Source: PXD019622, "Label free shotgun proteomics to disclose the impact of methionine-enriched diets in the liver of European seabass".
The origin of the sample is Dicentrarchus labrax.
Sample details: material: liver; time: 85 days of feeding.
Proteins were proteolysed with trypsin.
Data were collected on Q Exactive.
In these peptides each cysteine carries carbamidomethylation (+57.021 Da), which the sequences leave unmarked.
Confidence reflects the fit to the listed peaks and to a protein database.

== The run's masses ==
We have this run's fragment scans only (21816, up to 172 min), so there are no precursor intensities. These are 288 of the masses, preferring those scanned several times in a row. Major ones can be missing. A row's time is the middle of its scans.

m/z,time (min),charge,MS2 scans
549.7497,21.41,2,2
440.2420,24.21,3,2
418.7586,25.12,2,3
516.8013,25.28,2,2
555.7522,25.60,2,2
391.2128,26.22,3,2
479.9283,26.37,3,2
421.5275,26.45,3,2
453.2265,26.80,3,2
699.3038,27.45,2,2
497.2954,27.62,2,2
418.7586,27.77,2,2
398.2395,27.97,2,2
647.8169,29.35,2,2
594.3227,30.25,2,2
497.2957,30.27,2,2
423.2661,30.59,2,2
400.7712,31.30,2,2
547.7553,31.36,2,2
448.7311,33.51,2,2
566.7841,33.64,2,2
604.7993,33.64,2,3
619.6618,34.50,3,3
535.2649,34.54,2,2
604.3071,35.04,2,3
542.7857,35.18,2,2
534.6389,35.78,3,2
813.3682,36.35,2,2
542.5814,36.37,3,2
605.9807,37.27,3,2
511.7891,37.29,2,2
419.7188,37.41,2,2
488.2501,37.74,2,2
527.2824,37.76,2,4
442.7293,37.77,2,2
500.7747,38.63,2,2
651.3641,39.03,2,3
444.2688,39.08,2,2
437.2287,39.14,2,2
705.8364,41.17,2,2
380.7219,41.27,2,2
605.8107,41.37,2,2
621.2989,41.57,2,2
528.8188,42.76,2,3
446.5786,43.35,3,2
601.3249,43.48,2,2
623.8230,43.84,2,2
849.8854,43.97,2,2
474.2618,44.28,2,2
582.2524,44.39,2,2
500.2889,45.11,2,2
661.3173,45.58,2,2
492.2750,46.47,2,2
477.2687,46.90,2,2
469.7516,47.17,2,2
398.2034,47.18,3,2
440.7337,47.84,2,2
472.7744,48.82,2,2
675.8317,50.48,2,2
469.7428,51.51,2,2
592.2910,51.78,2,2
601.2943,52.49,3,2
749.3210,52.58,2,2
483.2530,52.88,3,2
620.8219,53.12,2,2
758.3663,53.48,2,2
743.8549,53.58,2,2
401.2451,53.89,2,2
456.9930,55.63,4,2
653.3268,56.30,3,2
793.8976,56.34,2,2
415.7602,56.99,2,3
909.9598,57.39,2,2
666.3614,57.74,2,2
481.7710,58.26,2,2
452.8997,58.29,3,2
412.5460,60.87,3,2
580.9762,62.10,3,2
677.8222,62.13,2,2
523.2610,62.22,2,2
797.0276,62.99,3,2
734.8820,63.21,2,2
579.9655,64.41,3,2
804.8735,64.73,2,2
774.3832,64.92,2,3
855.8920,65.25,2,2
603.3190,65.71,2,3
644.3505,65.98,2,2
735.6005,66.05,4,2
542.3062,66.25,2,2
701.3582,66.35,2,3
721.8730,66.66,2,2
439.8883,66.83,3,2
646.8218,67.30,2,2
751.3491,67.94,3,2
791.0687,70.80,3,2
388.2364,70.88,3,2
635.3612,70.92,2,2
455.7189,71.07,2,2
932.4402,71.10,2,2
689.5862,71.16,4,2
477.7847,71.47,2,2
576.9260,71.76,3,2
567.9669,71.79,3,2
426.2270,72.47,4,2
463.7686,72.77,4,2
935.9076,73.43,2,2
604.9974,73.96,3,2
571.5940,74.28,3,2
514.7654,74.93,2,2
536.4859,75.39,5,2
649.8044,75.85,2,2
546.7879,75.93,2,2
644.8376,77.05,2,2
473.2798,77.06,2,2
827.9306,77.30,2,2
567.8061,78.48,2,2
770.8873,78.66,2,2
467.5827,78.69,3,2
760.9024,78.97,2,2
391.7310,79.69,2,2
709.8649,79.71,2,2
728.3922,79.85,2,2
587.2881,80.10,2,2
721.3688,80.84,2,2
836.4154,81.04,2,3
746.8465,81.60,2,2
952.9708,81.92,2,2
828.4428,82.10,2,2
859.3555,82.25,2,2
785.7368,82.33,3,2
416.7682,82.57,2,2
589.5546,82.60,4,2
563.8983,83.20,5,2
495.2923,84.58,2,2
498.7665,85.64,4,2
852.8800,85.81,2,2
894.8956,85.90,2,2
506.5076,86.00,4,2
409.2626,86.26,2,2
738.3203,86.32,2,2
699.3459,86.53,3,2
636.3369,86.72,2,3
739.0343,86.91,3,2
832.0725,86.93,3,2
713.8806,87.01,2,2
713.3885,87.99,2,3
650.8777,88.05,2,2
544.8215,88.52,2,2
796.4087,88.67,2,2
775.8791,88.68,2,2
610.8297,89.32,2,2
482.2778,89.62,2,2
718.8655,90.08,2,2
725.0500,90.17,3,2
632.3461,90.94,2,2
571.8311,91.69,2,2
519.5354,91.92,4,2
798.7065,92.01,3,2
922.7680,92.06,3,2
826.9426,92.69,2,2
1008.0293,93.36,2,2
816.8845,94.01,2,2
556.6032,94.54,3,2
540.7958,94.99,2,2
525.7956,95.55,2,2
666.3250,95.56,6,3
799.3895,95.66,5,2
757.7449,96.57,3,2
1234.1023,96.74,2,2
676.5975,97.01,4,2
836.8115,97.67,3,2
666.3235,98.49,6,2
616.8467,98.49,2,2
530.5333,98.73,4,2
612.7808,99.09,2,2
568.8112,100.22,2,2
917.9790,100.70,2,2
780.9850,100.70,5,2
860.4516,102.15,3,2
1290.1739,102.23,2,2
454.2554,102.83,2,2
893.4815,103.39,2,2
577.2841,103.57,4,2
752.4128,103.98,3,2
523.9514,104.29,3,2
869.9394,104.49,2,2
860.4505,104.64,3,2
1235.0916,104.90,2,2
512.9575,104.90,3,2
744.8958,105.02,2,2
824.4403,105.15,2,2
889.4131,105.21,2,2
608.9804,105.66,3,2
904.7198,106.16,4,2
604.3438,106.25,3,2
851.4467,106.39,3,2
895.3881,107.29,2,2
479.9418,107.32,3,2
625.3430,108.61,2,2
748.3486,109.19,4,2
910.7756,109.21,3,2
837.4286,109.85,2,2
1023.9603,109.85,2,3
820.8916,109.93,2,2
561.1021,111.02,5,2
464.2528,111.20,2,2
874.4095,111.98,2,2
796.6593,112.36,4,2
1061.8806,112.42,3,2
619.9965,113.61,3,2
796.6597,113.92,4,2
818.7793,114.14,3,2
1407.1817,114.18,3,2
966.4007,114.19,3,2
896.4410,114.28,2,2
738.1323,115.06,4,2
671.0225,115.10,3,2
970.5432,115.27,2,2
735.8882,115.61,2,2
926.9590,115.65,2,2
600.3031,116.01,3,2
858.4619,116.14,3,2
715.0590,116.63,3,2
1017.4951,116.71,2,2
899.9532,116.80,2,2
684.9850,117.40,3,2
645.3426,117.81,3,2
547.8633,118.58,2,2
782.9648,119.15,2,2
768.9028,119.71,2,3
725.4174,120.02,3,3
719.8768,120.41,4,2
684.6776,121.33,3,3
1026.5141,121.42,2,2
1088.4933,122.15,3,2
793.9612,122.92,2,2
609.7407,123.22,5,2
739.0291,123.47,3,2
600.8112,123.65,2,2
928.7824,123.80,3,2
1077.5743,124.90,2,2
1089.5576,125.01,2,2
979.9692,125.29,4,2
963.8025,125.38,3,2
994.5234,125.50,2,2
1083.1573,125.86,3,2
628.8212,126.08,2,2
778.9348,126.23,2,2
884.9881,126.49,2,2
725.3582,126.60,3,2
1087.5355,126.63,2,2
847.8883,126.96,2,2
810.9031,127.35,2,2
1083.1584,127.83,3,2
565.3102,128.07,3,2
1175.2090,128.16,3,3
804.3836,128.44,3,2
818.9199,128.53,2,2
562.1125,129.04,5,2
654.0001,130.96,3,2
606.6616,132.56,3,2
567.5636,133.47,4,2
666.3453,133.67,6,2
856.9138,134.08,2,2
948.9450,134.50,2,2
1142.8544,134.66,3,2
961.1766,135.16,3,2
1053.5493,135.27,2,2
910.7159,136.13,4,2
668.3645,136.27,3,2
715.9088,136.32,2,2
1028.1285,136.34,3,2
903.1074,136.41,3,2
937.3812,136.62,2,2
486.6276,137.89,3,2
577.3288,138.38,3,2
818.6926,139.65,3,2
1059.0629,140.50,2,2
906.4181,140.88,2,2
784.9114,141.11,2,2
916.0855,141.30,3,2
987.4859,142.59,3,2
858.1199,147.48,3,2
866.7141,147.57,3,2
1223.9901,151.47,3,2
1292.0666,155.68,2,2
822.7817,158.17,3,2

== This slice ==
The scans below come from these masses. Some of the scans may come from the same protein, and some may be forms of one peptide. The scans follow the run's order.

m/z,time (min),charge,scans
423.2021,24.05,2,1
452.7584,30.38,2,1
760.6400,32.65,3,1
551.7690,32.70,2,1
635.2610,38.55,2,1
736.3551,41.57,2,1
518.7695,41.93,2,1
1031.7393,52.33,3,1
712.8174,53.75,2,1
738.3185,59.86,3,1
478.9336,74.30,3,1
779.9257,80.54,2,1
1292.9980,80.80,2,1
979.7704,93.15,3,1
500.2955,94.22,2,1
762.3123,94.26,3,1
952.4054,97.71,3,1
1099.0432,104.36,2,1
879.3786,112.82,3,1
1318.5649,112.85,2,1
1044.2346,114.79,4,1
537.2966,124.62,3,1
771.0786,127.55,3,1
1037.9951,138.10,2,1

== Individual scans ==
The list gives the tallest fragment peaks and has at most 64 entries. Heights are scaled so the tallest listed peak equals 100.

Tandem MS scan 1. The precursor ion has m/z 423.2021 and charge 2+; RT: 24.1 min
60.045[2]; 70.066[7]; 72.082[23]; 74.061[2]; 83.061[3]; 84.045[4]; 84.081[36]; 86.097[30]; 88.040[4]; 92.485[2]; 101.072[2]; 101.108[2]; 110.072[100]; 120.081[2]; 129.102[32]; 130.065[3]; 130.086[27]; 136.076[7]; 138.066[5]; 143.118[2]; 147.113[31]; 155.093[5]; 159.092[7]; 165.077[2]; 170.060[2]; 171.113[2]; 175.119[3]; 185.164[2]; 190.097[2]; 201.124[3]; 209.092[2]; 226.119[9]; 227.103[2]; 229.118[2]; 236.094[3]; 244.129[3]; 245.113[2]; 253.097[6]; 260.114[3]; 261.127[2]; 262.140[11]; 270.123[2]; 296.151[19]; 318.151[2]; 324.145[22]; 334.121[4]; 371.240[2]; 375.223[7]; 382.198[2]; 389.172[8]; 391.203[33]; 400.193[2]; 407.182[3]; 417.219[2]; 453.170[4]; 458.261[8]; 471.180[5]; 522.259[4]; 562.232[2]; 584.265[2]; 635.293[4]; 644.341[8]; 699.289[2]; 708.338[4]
Peak identities:
* 147.11 = y1 +K
* 262.14 = y2 +D
* 244.13 = b2 +KD
* 584.27 = b5 +EPN
* 699.29 = b6 +D
* 129.10 = y1-H2O
* 130.09 = y1-NH3
* 245.11 = y2-NH3
* 226.12 = b2-H2O
* 227.10 = b2-NH3
* 101.11 = a1
* 70.07 = immonium P
* 84.05 = immonium E-H2O
* 84.08 = immonium K-NH3
* 88.04 = immonium D
Top candidate: KDEPNDK - 85%
Protein: E3 ubiquitin-protein ligase HERC2 (herc2, A0A8C4H474)

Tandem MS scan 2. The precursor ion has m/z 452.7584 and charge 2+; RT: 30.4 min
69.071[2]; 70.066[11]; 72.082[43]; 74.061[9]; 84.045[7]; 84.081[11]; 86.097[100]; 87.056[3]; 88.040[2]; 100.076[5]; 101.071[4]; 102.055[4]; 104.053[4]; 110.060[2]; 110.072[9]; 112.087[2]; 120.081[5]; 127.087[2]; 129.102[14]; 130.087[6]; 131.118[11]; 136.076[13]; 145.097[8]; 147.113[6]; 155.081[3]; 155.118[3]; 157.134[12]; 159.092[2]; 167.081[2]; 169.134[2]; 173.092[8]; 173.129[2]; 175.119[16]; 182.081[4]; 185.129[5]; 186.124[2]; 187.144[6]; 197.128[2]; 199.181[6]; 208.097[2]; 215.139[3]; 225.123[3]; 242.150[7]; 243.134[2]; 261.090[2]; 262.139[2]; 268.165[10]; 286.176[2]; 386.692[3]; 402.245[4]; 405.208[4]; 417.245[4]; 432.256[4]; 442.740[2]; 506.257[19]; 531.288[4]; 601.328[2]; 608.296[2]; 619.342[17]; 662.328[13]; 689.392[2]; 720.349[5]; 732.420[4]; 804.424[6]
Peak identities:
* 175.12 = y1 +R
* 405.21 = y3 +TE
* 506.26 = y4 +T
* 619.34 = y5 +L
* 732.42 = y6 +I
* 417.25 = y7²⁺ +T
* 173.09 = b2 +AT
* 286.18 = b3 +I
* 601.33 = y5-H2O
* 155.08 = b2-H2O
* 268.17 = b3-H2O
* 145.10 = a2
* 187.14 = internal-TI-CO
* 197.13 = internal-TI-H2O
* 215.14 = internal-TI
* 74.06 = immonium T
* 84.05 = immonium E-H2O
* 86.10 = immonium L/I
* 102.06 = immonium E
* 112.09 = immonium R-NH3
Top candidate: ATILTTER - 99%
Protein: Pre-mRNA-processing factor 19 (prpf19, A0A8P4GTV2)

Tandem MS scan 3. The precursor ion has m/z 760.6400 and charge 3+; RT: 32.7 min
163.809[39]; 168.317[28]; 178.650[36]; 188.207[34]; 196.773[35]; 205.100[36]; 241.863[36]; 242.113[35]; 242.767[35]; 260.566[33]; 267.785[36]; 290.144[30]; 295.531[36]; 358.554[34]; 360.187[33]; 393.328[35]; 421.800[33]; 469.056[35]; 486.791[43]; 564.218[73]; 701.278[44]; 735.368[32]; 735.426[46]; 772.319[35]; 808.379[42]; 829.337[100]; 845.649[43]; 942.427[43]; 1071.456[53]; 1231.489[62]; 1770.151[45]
Peak identities:
* 290.14 = y2 +DR
* 564.22 = y4 +NC
* 701.28 = y5 +H
* 772.32 = y6 +A
* 829.34 = y7 +G
* 942.43 = y8 +I
* 1071.46 = y9 +E
* 1231.49 = y10 +C
* 242.11 = b3-H2O
Top candidate: GTTGCTDINECEIGAHNCDR - 90%
Protein: Fibrillin-1 (fbn1, A0A8P4KN02)

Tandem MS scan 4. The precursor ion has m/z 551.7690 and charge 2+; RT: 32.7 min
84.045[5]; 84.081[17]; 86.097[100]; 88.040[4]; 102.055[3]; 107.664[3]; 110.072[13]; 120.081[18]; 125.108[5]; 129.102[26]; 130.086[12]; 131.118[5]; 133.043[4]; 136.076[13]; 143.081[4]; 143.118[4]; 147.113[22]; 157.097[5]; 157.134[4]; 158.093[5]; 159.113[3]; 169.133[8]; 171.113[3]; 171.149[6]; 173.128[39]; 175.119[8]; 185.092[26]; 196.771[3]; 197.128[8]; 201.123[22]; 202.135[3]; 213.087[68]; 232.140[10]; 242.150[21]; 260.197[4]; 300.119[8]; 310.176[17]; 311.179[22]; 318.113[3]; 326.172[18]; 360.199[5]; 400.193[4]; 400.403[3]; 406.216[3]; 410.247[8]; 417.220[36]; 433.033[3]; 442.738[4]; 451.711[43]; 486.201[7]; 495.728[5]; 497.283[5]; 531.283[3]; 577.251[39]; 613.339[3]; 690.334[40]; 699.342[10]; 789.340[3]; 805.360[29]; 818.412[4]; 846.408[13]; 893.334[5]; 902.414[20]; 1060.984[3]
Peak identities:
* 175.12 = y1 +R
* 232.14 = y2 +G
* 360.20 = y3 +Q
* 417.22 = y4 +G
* 577.25 = y5 +C
* 690.33 = y6 +L
* 805.36 = y7 +D
* 902.41 = y8 +P
* 451.71 = y8²⁺
* 201.12 = b2 +IS
* 158.09 = y1-NH3
* 400.19 = y4-NH3
* 173.13 = a2
* 157.10 = internal-SP-CO
* 185.09 = internal-SP
* 213.09 = internal-PD
* 300.12 = internal-SPD
* 326.17 = internal-PDL
* 486.20 = internal-PDLC
* 84.05 = immonium Q-NH3
* 86.10 = immonium L/I
* 88.04 = immonium D
* 133.04 = immonium C(cam)
Top candidate: ISPDLCGQGR - 99%
Protein: Fibrillin-1 (fbn1, A0A8P4KN02)

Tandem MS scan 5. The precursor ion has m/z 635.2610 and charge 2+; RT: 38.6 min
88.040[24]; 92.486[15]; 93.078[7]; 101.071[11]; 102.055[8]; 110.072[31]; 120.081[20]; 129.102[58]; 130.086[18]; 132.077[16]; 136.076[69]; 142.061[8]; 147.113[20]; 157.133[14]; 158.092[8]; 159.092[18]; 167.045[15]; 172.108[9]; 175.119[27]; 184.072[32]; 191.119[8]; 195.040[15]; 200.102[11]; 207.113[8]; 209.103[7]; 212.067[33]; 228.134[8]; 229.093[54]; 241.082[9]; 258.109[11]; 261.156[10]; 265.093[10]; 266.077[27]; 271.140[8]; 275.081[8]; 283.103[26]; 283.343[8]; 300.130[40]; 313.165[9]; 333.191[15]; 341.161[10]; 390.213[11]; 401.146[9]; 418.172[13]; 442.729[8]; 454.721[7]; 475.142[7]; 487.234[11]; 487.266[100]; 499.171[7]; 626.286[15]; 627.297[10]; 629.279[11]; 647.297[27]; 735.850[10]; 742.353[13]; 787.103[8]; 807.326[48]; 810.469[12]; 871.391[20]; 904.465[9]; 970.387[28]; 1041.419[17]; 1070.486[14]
Peak identities:
* 147.11 = y1 +K
* 333.19 = y2 +W
* 390.21 = y3 +G
* 487.27 = y4 +P
* 647.30 = y5 +C
* 807.33 = y6 +C
* 970.39 = y7 +Y
* 1041.42 = y8 +A
* 229.09 = b2 +NN
* 300.13 = b3 +A
* 129.10 = y1-H2O
* 130.09 = y1-NH3
* 212.07 = b2-NH3
* 283.10 = b3-NH3
* 341.16 = internal-PGW
* 475.14 = internal-CCPG
* 136.08 = immonium Y
* 159.09 = immonium W
Top candidate: NNAYCCPGWK - 99%
Protein: Fibrillin-1 (fbn1, A0A8P4KN02)

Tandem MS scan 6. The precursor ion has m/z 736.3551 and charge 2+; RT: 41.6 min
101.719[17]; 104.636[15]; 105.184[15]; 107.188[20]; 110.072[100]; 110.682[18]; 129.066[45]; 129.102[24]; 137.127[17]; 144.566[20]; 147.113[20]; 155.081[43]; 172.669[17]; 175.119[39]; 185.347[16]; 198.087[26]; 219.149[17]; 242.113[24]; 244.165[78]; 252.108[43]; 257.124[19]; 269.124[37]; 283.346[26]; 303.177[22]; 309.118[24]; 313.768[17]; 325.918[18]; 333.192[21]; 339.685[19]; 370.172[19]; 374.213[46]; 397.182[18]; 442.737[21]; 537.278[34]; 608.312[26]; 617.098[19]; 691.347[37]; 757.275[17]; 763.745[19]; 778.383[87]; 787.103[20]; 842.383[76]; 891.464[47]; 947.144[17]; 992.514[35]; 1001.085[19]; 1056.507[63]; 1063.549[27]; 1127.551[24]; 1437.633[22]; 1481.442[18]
Peak identities: none
Top candidate: no confident match

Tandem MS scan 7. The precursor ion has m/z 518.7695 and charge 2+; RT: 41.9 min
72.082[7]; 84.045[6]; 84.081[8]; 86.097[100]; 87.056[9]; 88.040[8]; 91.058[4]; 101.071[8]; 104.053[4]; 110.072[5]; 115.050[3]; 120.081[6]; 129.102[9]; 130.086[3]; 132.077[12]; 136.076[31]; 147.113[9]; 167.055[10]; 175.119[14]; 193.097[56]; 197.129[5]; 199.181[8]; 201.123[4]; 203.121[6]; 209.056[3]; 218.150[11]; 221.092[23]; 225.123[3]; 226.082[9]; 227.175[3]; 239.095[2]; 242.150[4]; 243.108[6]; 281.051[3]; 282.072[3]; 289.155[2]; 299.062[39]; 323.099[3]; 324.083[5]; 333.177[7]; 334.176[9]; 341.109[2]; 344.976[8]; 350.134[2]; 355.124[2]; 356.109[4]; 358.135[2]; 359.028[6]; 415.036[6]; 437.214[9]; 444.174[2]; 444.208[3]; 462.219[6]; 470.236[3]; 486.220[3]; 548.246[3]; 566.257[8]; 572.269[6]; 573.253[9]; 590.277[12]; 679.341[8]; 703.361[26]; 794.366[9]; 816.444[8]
Peak identities:
* 147.11 = y1 +K
* 218.15 = y2 +A
* 333.18 = y3 +D
* 462.22 = y4 +E
* 590.28 = y5 +Q
* 703.36 = y6 +L
* 816.44 = y7 +I
* 221.09 = b2 +GY
* 334.18 = b3 +I
* 129.10 = y1-H2O
* 130.09 = y1-NH3
* 201.12 = y2-NH3
* 444.21 = y4-H2O
* 572.27 = y5-H2O
* 573.25 = y5-NH3
* 193.10 = a2
* 199.18 = internal-IL-CO
* 227.18 = internal-IL
* 242.15 = internal-LQ
* 444.17 = internal-QEDA
* 486.22 = internal-LQED
* 84.05 = immonium E-H2O
* 84.08 = immonium K-NH3
* 86.10 = immonium L/I
* 88.04 = immonium D
* 101.07 = immonium Q
* 136.08 = immonium Y
Top candidate: GYILQEDAK - 99%
Protein: Fibrillin-1 (fbn1, A0A8P4KN02)
Likely co-fragmented peptide: NQDLEFDR/2 at m/z 518.74, with y1 175.12, b2 243.11, b3 358.14, y3 437.21, y4 566.26, y5 679.34, y6 794.37

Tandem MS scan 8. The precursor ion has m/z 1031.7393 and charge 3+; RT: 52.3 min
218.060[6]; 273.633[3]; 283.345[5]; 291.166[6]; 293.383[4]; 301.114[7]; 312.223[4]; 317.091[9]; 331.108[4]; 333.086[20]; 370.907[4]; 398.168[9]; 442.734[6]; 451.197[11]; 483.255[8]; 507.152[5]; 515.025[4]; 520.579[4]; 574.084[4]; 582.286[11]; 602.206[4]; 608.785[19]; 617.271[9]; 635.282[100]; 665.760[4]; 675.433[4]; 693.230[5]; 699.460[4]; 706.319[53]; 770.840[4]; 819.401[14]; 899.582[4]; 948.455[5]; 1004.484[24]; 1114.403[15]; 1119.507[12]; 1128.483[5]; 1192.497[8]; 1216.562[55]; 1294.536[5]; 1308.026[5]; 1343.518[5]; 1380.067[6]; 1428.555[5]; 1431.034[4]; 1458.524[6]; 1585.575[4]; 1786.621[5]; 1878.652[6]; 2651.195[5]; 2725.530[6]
Peak identities:
* 291.17 = y3 +GSK
* 451.20 = y4 +C
* 635.28 = y6 +PS
* 706.32 = y7 +A
* 819.40 = y8 +I
* 1004.48 = y10 +GQ
* 1119.51 = y11 +N[Deamidated]
* 1216.56 = y12 +P
* 608.79 = y12²⁺
* 1380.07 = y25²⁺
* 507.15 = b5
* 1114.40 = b10
* 617.27 = y6-H2O
* 317.09 = b3-H2O
* 693.23 = b7-H2O
* 218.06 = internal-CG
* 301.11 = internal-N[Deamidated]GQ
* 333.09 = internal-CGD
* 398.17 = internal-PN[Deamidated]GQ
* 582.29 = internal-PN[Deamidated]GQIA
Top candidate: SSCGDGFCSRPNMCTCPN[Deamidated]GQIAPSCGSK - 90%
Protein: Fibrillin-1 (fbn1, A0A8P4KN02)

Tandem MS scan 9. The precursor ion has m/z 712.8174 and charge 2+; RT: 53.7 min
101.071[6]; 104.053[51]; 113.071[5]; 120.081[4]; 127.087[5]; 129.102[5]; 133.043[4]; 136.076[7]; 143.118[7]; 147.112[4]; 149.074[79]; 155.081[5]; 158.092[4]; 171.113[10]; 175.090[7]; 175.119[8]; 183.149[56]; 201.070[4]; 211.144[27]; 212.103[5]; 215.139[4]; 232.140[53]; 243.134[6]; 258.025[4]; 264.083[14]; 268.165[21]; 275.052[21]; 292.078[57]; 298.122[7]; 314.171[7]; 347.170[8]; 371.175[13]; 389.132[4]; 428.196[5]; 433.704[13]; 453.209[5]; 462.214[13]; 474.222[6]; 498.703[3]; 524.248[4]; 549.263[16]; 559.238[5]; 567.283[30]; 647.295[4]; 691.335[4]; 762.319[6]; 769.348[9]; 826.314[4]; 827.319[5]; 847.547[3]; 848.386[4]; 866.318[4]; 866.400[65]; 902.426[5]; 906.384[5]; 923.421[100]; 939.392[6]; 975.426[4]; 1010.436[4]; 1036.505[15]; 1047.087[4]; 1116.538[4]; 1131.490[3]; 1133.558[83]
Peak identities:
* 175.12 = y1 +R
* 232.14 = y2 +G
* 347.17 = y3 +D
* 549.26 = y5 +TT
* 769.35 = y7 +GY
* 866.40 = y8 +P
* 433.70 = y8²⁺
* 923.42 = y9 +G
* 462.21 = y9²⁺
* 1036.51 = y10 +L
* 1133.56 = y11 +P
* 567.28 = y11²⁺
* 647.30 = y12²⁺ +C
* 292.08 = b2 +MC
* 389.13 = b3 +P
* 559.24 = b5 +LG
* 158.09 = y1-NH3
* 848.39 = y8-H2O
* 453.21 = y9-H2O²⁺
* 1116.54 = y11-NH3
* 264.08 = a2
* 127.09 = internal-GP-CO
* 143.12 = internal-LG-CO
* 155.08 = internal-GP
* 171.11 = internal-LG
* 183.15 = internal-PL-CO
* 211.14 = internal-PL
* 212.10 = internal-GPG
* 268.17 = internal-PLG
* 371.18 = internal-CPL
* 428.20 = internal-CPLG
* 104.05 = immonium M
* 133.04 = immonium C(cam)
* 136.08 = immonium Y
Top candidate: MCPLGPGYTTDGR - 99%
Protein: Fibrillin-1 (fbn1, A0A8P4KN02)

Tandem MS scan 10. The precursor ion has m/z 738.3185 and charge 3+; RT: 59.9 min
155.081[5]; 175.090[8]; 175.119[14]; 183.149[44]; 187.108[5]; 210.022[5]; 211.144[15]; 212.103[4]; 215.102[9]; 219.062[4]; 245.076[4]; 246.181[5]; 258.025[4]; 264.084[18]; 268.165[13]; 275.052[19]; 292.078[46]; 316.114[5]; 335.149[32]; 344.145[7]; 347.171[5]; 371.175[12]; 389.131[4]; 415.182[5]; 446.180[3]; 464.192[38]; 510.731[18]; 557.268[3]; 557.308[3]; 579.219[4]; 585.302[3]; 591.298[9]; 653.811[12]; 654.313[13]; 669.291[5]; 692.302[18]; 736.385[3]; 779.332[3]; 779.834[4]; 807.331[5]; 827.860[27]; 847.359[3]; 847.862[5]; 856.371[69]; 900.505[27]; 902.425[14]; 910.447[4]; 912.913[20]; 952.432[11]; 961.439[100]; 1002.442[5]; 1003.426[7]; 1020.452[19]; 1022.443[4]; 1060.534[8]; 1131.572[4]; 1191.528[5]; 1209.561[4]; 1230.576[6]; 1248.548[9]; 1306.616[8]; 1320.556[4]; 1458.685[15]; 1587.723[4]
Relative to scan 9, the neutral mass is about 788.31 Da heavier. Shared peaks include that scan's b2, b3 and y1. Shifted by that mass, divided by the ion's charge: that scan's y2 to 1020.45 (y8 here), y8²⁺ to 827.86 (y14²⁺ here), y9²⁺ to 856.37 (y15²⁺ here), y11²⁺ to 961.44 (y17²⁺ here).
Peak identities:
* 175.12 = y1 +R
* 335.15 = y2 +C
* 464.19 = y3 +E
* 579.22 = y4 +D
* 692.30 = y5 +I
* 807.33 = y6 +D
* 1020.45 = y8 +GR
* 510.73 = y8²⁺
* 669.29 = y11²⁺ +TTD
* 779.33 = y13²⁺ +GY
* 827.86 = y14²⁺ +P
* 856.37 = y15²⁺ +G
* 912.91 = y16²⁺ +L
* 961.44 = y17²⁺ +P
* 292.08 = b2 +MC
* 389.13 = b3 +P
* 446.18 = y3-H2O
* 1002.44 = y8-H2O
* 1003.43 = y8-NH3
* 1320.56 = y11-NH3
* 847.36 = y15-H2O²⁺
* 847.86 = y15-NH3²⁺
* 952.43 = y17-H2O²⁺
* 264.08 = a2
* 155.08 = internal-GP
* 183.15 = internal-PL-CO
* 211.14 = internal-PL
* 212.10 = internal-GPG
* 245.08 = internal-DE
* 268.17 = internal-PLG
* 344.15 = internal-DID
* 371.18 = internal-CPL
* 585.30 = internal-PLGPGY
* 779.83 = y13²⁺+i
Top candidate: MCPLGPGYTTDGRDIDECR - 99%
Protein: Fibrillin-1 (fbn1, A0A8P4KN02)

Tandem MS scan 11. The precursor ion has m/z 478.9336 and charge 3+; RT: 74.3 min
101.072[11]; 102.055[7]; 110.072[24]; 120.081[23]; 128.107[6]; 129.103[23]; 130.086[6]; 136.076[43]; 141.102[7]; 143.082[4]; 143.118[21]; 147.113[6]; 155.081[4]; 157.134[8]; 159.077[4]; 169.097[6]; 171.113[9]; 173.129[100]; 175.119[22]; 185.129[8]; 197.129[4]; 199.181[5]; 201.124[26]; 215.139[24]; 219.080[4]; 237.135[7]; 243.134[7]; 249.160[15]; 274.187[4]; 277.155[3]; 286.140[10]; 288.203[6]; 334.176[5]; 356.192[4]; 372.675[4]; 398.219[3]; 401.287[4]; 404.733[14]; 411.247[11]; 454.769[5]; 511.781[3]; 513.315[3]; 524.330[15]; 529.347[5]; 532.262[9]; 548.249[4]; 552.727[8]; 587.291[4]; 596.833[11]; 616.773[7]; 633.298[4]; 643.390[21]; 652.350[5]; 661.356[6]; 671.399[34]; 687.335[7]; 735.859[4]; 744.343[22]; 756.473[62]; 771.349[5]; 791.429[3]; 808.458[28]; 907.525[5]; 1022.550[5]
Peak identities:
* 175.12 = y1 +R
* 274.19 = y2 +V
* 411.25 = y3 +H
* 524.33 = y4 +I
* 671.40 = y5 +F
* 808.46 = y6 +H
* 404.73 = y6²⁺
* 907.53 = y7 +V
* 1022.55 = y8 +D
* 511.78 = y8²⁺
* 596.83 = y10²⁺ +GL
* 661.36 = y11²⁺ +E
* 243.13 = b2 +IE
* 791.43 = y6-NH3
* 652.35 = y11-H2O²⁺
* 215.14 = a2
* 286.14 = internal-GLD
* 398.22 = internal-HFI
* 102.06 = immonium E
* 110.07 = immonium H
* 120.08 = immonium F
Top candidate: IEGLDVHFIHVR - 90%

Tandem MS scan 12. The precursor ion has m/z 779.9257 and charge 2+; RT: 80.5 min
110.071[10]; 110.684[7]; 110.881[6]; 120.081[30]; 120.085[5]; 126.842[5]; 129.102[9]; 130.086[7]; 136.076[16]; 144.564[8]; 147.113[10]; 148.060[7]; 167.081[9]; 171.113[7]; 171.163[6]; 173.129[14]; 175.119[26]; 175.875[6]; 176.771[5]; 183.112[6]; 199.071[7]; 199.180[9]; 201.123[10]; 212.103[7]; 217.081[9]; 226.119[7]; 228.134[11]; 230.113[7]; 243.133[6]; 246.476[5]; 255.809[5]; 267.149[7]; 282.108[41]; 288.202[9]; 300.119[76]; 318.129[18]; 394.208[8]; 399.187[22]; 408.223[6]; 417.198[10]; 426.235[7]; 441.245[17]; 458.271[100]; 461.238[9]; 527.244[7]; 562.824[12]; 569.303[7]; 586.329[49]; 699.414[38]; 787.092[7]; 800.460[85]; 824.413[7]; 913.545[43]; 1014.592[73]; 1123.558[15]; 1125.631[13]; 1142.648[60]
Peak identities:
* 175.12 = y1 +R
* 458.27 = y4 +PSV
* 586.33 = y5 +Q
* 699.41 = y6 +L
* 800.46 = y7 +T
* 913.55 = y8 +L
* 1014.59 = y9 +T
* 1142.65 = y10 +Q
* 217.08 = b2 +DT
* 318.13 = b3 +T
* 417.20 = b4 +V
* 441.25 = y4-NH3
* 569.30 = y5-NH3
* 1125.63 = y10-NH3
* 562.82 = y10-H2O²⁺
* 199.07 = b2-H2O
* 300.12 = b3-H2O
* 399.19 = b4-H2O
* 527.24 = b5-H2O
* 173.13 = internal-TV-CO
* 183.11 = internal-TV-H2O
* 201.12 = internal-TV
* 212.10 = internal-QT-H2O
* 226.12 = internal-QP
* 228.13 = internal-VQ
* 230.11 = internal-QT
* 426.24 = internal-LQPS
Top candidate: DTTVQTLTLQPSVR - 99%
Protein: von Willebrand factor A domain-containing protein 8 (vwa8, A0A8C4IV58)

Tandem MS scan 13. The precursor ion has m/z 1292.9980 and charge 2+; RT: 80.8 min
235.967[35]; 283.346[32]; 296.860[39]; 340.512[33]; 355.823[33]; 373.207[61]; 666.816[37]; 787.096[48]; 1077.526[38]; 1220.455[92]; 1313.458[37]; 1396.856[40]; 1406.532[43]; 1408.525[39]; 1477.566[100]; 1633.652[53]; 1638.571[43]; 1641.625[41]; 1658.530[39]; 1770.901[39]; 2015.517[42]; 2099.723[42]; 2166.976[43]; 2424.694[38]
Peak identities:
* 373.21 = y3 +PEK
* 1220.46 = y10
* 1406.53 = y11 +W
* 1477.57 = y12 +A
* 1633.65 = y14 +GV
Top candidate: VDACCCSVGVAWGPECDECPEK - 60%
Protein: Fibrillin-1 (fbn1, A0A8P4KN02), if the peptide is right

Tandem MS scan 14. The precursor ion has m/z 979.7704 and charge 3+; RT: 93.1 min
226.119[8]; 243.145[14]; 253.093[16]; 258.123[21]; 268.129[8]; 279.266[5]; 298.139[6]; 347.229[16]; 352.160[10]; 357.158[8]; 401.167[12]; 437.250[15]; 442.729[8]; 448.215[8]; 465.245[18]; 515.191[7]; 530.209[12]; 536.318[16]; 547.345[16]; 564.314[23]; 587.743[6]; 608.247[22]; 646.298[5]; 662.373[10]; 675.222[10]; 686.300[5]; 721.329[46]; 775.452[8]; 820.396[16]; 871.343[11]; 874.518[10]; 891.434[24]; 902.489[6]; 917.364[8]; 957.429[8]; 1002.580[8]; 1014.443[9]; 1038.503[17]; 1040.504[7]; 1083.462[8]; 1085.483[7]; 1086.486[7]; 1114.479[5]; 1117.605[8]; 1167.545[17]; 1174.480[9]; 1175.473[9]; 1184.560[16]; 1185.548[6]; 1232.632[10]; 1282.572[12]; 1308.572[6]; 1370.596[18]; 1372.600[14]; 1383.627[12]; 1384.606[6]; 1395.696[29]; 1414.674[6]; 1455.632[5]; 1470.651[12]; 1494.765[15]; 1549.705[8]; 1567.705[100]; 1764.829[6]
Peak identities:
* 448.22 = y4
* 608.25 = y5 +C
* 721.33 = y6 +L
* 820.40 = y7 +V
* 891.43 = y8 +A
* 1038.50 = y9 +F
* 1167.55 = y10 +E
* 1282.57 = y11 +D
* 1383.63 = y12 +T
* 1470.65 = y13 +S
* 1567.71 = y14 +P
* 258.12 = b2 +AW
* 1014.44 = b8
* 1174.48 = b9 +C
* 587.74 = b9²⁺
* 1370.60 = b11 +PV
* 352.16 = y6-H2O²⁺
* 1549.71 = y14-H2O
* 1308.57 = b23-H2O²⁺
* 243.15 = internal-NK
* 357.16 = internal-CPV
* 401.17 = internal-PSTD
* 515.19 = internal-PCEQ
* 530.21 = internal-PSTDE
* 675.22 = internal-PCEQC
* 1175.47 = b9+i
Top candidate: AWNKPCEQCPVPSTDEFAVLCGSER - 99%
Protein: Fibrillin-1 (fbn1, A0A8P4KN02)

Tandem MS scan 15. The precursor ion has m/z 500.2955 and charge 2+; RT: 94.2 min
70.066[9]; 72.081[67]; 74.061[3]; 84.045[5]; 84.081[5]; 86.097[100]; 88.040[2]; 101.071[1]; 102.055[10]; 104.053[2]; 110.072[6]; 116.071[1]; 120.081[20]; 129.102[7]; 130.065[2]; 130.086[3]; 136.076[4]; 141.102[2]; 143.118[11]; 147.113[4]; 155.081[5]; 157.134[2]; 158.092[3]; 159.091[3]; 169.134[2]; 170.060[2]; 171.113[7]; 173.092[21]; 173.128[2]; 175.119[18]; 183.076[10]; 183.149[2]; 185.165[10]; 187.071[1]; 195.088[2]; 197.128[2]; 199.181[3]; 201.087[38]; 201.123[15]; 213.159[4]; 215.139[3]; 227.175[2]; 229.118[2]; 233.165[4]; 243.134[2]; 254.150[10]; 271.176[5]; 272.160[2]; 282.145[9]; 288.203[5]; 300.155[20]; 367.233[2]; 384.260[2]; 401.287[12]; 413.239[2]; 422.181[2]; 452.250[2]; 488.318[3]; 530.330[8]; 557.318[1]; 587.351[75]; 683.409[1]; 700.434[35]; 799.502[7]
Peak identities:
* 175.12 = y1 +R
* 288.20 = y2 +L
* 401.29 = y3 +L
* 530.33 = y4 +E
* 587.35 = y5 +G
* 700.43 = y6 +L
* 799.50 = y7 +V
* 201.09 = b2 +EA
* 300.16 = b3 +V
* 413.24 = b4 +L
* 158.09 = y1-NH3
* 271.18 = y2-NH3
* 384.26 = y3-NH3
* 683.41 = y6-NH3
* 183.08 = b2-H2O
* 282.15 = b3-H2O
* 452.25 = b5-H2O
* 102.06 = a1
* 173.09 = a2
* 272.16 = a3
* 143.12 = internal-AV-CO
* 171.11 = internal-AV
* 185.17 = internal-VL-CO
* 187.07 = internal-GE
* 199.18 = internal-LL-CO
* 213.16 = internal-VL
* 215.14 = internal-EL-CO
* 227.18 = internal-LL
* 243.13 = internal-EL
* 72.08 = immonium V
* 84.05 = immonium E-H2O
* 86.10 = immonium L/I
Top candidate: EAVLGELLR - 99%
Protein: V-type proton ATPase subunit G (atp6v1g1, A0A8P4KR65)

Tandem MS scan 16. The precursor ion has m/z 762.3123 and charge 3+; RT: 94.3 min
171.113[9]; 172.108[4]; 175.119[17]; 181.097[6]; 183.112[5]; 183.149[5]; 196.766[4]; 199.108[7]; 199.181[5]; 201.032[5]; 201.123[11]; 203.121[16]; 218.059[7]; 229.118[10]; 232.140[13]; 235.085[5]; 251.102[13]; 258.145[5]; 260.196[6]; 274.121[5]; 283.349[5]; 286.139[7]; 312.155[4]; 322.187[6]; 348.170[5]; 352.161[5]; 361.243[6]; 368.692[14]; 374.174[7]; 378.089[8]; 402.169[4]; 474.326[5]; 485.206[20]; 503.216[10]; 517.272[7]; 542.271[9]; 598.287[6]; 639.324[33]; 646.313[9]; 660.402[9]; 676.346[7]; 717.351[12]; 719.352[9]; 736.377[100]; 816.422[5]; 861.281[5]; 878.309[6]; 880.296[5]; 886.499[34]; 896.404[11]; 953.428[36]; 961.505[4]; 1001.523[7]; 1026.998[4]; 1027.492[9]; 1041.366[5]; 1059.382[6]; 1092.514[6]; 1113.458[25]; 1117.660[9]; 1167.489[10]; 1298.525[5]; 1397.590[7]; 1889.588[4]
Peak identities:
* 175.12 = y1 +R
* 322.19 = y2 +F
* 542.27 = y4 +GY
* 639.32 = y5 +P
* 736.38 = y6 +P
* 368.69 = y6²⁺
* 896.40 = y7 +C
* 953.43 = y8 +G
* 1113.46 = y9 +C
* 1059.38 = b10
* 719.35 = y6-NH3
* 878.31 = b9-H2O
* 1041.37 = b10-H2O
* 218.06 = internal-GC
* 274.12 = internal-LC
* 378.09 = internal-CGC
Top candidate: FGCSNTDGGYLCGCPPGYFR - 90%
Protein: Fibrillin-1 (fbn1, A0A8P4KN02)

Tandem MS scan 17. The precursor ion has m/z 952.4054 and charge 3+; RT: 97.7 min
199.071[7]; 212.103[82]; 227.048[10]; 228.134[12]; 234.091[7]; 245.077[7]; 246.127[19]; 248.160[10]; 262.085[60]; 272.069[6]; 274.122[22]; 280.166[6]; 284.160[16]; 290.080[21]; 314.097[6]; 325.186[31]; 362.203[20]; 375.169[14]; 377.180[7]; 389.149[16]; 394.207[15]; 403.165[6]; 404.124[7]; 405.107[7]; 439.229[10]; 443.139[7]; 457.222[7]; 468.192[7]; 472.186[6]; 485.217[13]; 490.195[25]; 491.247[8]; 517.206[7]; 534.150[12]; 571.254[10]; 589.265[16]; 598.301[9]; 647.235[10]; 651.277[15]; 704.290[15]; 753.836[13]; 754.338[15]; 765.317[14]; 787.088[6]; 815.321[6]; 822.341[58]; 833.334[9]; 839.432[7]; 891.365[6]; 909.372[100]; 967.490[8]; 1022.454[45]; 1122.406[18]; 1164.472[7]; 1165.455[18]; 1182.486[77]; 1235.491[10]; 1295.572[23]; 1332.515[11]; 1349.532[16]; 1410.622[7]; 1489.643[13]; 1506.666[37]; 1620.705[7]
Peak identities:
* 248.16 = y2 +TK
* 362.20 = y3 +N
* 491.25 = y4 +E
* 246.13 = y4²⁺
* 651.28 = y5 +C
* 765.32 = y6 +N
* 822.34 = y7 +G
* 909.37 = y8 +S
* 1022.45 = y9 +L
* 1182.49 = y10 +C
* 1295.57 = y11 +I
* 1506.67 = y13 +PN
* 753.84 = y13²⁺
* 1620.71 = y14 +N
* 262.09 = b2 +TC
* 375.17 = b3 +L
* 490.20 = b4 +D
* 589.27 = b5 +V
* 704.29 = b6 +D
* 833.33 = b7 +E
* 1122.41 = b9 +CE
* 1235.49 = b10 +L
* 1349.53 = b11 +N
* 403.17 = y7-NH3²⁺
* 891.37 = y8-H2O
* 1164.47 = y10-H2O
* 1165.46 = y10-NH3
* 1489.64 = y13-NH3
* 472.19 = b4-H2O
* 571.25 = b5-H2O
* 815.32 = b7-H2O
* 1332.52 = b11-NH3
* 234.09 = a2
* 212.10 = internal-NP
* 228.13 = internal-LN
* 245.08 = internal-DE
* 272.07 = internal-EC-H2O
* 274.12 = internal-CL
* 290.08 = internal-EC
* 325.19 = internal-LNP
* 389.15 = internal-CLD
* 404.12 = internal-NCE
* 405.11 = internal-DEC
* 439.23 = internal-LNPN
* 485.22 = internal-PNIC
* 517.21 = internal-CELN
* 534.15 = internal-DECE
* 598.30 = internal-PNICL
* 754.34 = y13²⁺+i
Top candidate: TCLDVDECELNPNICLSGNCENTK - 99%
Protein: Fibrillin-1 (fbn1, A0A8P4KN02)

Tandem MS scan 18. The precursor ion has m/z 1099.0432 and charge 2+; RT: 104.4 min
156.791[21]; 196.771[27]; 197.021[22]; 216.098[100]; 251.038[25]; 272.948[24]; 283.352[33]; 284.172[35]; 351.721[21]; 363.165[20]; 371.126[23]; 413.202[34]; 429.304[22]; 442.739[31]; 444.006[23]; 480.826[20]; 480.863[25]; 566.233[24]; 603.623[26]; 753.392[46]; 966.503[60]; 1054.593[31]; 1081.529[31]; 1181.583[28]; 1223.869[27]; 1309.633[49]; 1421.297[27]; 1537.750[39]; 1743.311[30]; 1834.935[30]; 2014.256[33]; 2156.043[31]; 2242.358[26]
Peak identities:
* 284.17 = y2 +HK
* 753.39 = y7
* 966.50 = y10 +GGV
* 1081.53 = y11 +D
* 1309.63 = y13 +EV
* 1537.75 = y15 +DI
* 1834.94 = y18 +PSL
* 216.10 = b2 +SQ
* 363.17 = b3 +F
* 413.20 = internal-PSLD
Top candidate: SQFPSLDIEVDGGVGPDSIHK - 90%
Protein: Ribulose-phosphate 3-epimerase (rpe, A0A8C4P0E6)

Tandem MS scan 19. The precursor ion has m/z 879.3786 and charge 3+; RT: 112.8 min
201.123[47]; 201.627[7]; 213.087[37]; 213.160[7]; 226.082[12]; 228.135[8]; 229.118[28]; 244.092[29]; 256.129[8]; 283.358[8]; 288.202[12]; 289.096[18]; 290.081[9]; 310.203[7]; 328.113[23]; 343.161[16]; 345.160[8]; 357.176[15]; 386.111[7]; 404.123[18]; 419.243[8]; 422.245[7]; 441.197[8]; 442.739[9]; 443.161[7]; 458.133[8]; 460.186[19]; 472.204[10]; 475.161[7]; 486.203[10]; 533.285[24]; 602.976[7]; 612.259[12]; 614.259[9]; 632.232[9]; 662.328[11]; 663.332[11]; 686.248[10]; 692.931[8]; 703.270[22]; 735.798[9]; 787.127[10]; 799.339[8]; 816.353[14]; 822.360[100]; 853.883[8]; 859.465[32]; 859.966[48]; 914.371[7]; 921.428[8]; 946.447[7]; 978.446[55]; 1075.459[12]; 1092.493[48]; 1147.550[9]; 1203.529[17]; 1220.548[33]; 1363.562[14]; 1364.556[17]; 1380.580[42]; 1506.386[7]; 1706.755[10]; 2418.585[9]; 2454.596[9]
Peak identities:
* 288.20 = y2 +LR
* 419.24 = y3 +M
* 533.29 = y4 +N
* 662.33 = y5 +E
* 822.36 = y6 +C
* 921.43 = y7 +V
* 978.45 = y8 +G
* 1092.49 = y9 +N
* 1220.55 = y10 +Q
* 1380.58 = y11 +C
* 229.12 = b2 +DI
* 343.16 = b3 +N
* 472.20 = b4 +E
* 632.23 = b5 +C
* 703.27 = b6 +A
* 816.35 = b7 +L
* 1075.46 = y9-NH3
* 1203.53 = y10-NH3
* 1363.56 = y11-NH3
* 686.25 = b6-NH3
* 201.12 = a2
* 213.09 = internal-DP
* 226.08 = internal-NE-H2O
* 228.14 = internal-IN
* 244.09 = internal-NE
* 289.10 = internal-CQ
* 290.08 = internal-EC
* 328.11 = internal-DPD
* 345.16 = internal-CAL
* 357.18 = internal-INE
* 386.11 = internal-NEC-H2O
* 404.12 = internal-NEC
* 441.20 = internal-LDPD
* 460.19 = internal-CALD
* 475.16 = internal-NECA
* 486.20 = internal-PDIC
* 614.26 = internal-PDICQ
* 1364.56 = y11-NH3+i
Top candidate: DINECALDPDICQNGVCENMLR - 99%
Protein: Fibrillin-1 (fbn1, A0A8P4KN02)

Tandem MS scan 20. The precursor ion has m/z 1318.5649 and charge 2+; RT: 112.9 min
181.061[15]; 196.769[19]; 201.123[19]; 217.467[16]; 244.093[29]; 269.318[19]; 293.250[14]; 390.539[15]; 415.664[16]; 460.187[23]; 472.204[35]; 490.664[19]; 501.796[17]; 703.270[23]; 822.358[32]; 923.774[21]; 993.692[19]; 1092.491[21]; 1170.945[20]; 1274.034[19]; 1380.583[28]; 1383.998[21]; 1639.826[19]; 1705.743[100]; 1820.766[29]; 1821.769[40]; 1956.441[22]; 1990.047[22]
The same neutral mass as scan 19, in a different charge state and at about the same time. Recurring here: scan 19's b4, b6, y6, y9 and y11.
Peak identities:
* 822.36 = y6
* 1092.49 = y9 +NGV
* 1380.58 = y11 +CQ
* 1705.74 = y14 +PDI
* 1820.77 = y15 +D
* 472.20 = b4
* 703.27 = b6 +CA
* 201.12 = a2
* 244.09 = internal-NE
* 460.19 = internal-CALD
* 1821.77 = y15+i
Top candidate: DINECALDPDICQNGVCENMLR - 90%
Protein: Fibrillin-1 (fbn1, A0A8P4KN02)

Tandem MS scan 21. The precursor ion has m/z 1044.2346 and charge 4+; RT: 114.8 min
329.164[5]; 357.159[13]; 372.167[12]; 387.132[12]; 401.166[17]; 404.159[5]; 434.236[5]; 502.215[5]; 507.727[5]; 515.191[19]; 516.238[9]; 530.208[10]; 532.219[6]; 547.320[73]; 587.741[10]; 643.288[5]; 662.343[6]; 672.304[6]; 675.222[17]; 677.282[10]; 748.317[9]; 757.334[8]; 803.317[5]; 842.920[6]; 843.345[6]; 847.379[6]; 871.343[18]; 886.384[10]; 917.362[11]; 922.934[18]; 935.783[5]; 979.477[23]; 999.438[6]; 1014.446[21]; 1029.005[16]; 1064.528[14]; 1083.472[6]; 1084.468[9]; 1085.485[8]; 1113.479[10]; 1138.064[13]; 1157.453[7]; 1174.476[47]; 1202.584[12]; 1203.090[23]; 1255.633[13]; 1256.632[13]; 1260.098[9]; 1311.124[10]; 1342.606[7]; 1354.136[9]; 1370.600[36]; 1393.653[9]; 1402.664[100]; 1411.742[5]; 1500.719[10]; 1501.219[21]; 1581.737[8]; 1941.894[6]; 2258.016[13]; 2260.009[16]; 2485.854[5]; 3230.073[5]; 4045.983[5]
Compared with scan 14, the neutral mass is about 1236.62 Da heavier. Recurring here: scan 14's b8, b9, b9²⁺ and b11.
Peak identities:
* 434.24 = y4
* 547.32 = y5 +I
* 662.34 = y6 +D
* 1255.63 = y11
* 1411.74 = y12 +R
* 842.92 = y15²⁺ +GSE
* 922.93 = y16²⁺ +C
* 979.48 = y17²⁺ +L
* 1029.01 = y18²⁺ +V
* 1064.53 = y19²⁺ +A
* 1138.06 = y20²⁺ +F
* 1202.58 = y21²⁺ +E
* 1260.10 = y22²⁺ +D
* 1354.14 = y24²⁺ +ST
* 1402.66 = y25²⁺ +P
* 1500.72 = y27²⁺ +PV
* 372.17 = b3 +AWN
* 886.38 = b7
* 1014.45 = b8 +Q
* 507.73 = b8²⁺
* 1174.48 = b9 +C
* 587.74 = b9²⁺
* 1370.60 = b11 +PV
* 1393.65 = y25-H2O²⁺
* 1157.45 = b9-NH3
* 1342.61 = a11
* 357.16 = internal-CPV
* 387.13 = internal-PCE
* 401.17 = internal-PSTD
* 515.19 = internal-PCEQ
* 530.21 = internal-PSTDE
* 675.22 = internal-PCEQC
* 677.28 = internal-PSTDEF
* 1203.09 = y21²⁺+i
* 1256.63 = y11+i
* 1501.22 = y27²⁺+i
Top candidate: AWNKPCEQCPVPSTDEFAVLCGSERPGYYIDITTGR - 99%
Protein: Fibrillin-1 (fbn1, A0A8P4KN02)

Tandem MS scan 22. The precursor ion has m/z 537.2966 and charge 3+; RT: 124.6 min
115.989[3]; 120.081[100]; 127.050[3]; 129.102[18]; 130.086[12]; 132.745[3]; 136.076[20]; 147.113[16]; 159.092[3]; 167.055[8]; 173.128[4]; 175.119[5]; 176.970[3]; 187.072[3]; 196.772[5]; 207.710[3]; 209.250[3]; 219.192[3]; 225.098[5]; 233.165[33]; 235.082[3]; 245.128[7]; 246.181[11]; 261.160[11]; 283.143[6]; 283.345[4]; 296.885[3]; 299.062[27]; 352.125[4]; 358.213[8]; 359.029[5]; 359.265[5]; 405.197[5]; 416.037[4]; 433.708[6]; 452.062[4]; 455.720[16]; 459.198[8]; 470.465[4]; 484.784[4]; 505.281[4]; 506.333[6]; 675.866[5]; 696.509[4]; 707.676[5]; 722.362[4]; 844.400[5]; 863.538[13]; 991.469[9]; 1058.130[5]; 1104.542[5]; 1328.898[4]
Peak identities:
* 147.11 = y1 +K
* 246.18 = y2 +V
* 359.27 = y3 +L
* 506.33 = y4 +F
* 863.54 = y7 +PFI
* 261.16 = b2 +LF
* 844.40 = b7
* 991.47 = b8 +F
* 1104.54 = b9 +I
* 129.10 = y1-H2O
* 130.09 = y1-NH3
* 233.17 = a2
* 187.07 = internal-AD
* 245.13 = internal-PF
* 358.21 = internal-PFI
* 505.28 = internal-PFIF
* 120.08 = immonium F
* 136.08 = immonium Y
Top candidate: LFYADHPFIFLVK - 99%
Protein: Serpin H1 (serpinh1a, A0A8C4EBU5)

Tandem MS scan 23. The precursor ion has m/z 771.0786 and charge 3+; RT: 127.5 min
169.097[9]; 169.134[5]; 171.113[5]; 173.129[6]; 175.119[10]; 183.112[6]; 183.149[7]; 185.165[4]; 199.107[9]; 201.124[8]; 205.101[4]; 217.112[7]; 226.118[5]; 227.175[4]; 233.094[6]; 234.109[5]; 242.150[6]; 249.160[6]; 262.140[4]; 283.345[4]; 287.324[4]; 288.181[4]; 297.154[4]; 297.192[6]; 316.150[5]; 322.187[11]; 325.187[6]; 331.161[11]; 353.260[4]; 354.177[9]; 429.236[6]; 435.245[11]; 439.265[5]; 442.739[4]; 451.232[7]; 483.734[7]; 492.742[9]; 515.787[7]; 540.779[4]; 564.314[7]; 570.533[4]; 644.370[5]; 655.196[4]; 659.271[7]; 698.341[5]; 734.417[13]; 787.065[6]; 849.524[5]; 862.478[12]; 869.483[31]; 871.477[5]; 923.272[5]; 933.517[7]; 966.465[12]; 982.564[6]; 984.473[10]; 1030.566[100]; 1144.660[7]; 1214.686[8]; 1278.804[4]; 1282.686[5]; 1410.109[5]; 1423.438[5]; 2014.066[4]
Peak identities:
* 175.12 = y1 +R
* 1030.57 = y9
* 515.79 = y9²⁺
* 1214.69 = y11 +LA
* 442.74 = y8-H2O²⁺
Top candidate: AHRMM[Oxidation]PPFLLAKTDNALVNR - 15% or AHRM[Oxidation]MPPFLLAKTDNALVNR - 15%
These differ only in where the modification sits.
Protein: Rho GTPase activating protein 23b (A0A8C4EVT1), if the peptide is right

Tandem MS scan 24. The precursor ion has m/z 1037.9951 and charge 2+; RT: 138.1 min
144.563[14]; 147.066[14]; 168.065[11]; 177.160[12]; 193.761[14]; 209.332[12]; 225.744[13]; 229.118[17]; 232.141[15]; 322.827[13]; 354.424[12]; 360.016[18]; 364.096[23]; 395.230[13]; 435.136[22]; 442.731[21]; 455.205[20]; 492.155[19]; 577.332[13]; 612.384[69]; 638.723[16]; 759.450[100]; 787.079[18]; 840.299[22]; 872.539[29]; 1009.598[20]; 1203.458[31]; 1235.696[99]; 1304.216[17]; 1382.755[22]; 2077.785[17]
Peak identities:
* 232.14 = y2 +GR
* 229.12 = b2 +ID
Top candidate: IDPNNAPHVGGNQWAGGTGGR - 45%
Protein: von Willebrand factor A domain-containing protein 8 (vwa8, A0A8C4IV58), if the peptide is right

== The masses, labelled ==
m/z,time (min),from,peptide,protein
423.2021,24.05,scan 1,KDEPNDK,herc2
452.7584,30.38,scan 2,ATILTTER,prpf19
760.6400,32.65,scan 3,GTTGCTDINECEIGAHNCDR,fbn1
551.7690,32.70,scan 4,ISPDLCGQGR,fbn1
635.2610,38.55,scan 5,NNAYCCPGWK,fbn1
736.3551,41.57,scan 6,unassigned,-
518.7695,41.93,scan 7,GYILQEDAK,fbn1
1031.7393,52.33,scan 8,SSCGDGFCSRPNMCTCPN[Deamidated]GQIAPSCGSK,fbn1
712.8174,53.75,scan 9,MCPLGPGYTTDGR,fbn1
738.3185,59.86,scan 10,MCPLGPGYTTDGRDIDECR,fbn1
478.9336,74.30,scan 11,IEGLDVHFIHVR,-
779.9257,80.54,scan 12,DTTVQTLTLQPSVR,vwa8
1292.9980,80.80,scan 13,VDACCCSVGVAWGPECDECPEK (uncertain),"fbn1, if the peptide is right"
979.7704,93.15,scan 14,AWNKPCEQCPVPSTDEFAVLCGSER,fbn1
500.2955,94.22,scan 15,EAVLGELLR,atp6v1g1
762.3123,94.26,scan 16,FGCSNTDGGYLCGCPPGYFR,fbn1
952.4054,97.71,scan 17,TCLDVDECELNPNICLSGNCENTK,fbn1
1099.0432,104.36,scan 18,SQFPSLDIEVDGGVGPDSIHK,rpe
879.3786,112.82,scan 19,DINECALDPDICQNGVCENMLR,fbn1
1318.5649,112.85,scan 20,DINECALDPDICQNGVCENMLR,fbn1
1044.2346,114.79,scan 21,AWNKPCEQCPVPSTDEFAVLCGSERPGYYIDITTGR,fbn1
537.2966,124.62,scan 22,LFYADHPFIFLVK,serpinh1a
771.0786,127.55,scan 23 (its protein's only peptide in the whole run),AHRMM[Oxidation]PPFLLAKTDNALVNR (only a guess),"Rho GTPase activating protein 23b (A0A8C4EVT1), if the peptide is right (rests on one peptide)"
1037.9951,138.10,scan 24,IDPNNAPHVGGNQWAGGTGGR (only a guess),"vwa8, if the peptide is right"

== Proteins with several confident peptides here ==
- Scans 3, 4, 5, 7, 8, 9, 10, 14, 16, 17, 19, 20 and 21: 12 peptides of Fibrillin-1 (fbn1, A0A8P4KN02). These scans cover residues 72-81, 96-123, 761-782, 1114-1123, 1315-1338, 1354-1373, 1767-1802, 2428-2446, 2512-2520 and 2700-2719 of its 2914 residues. Scan 13 may belong here too.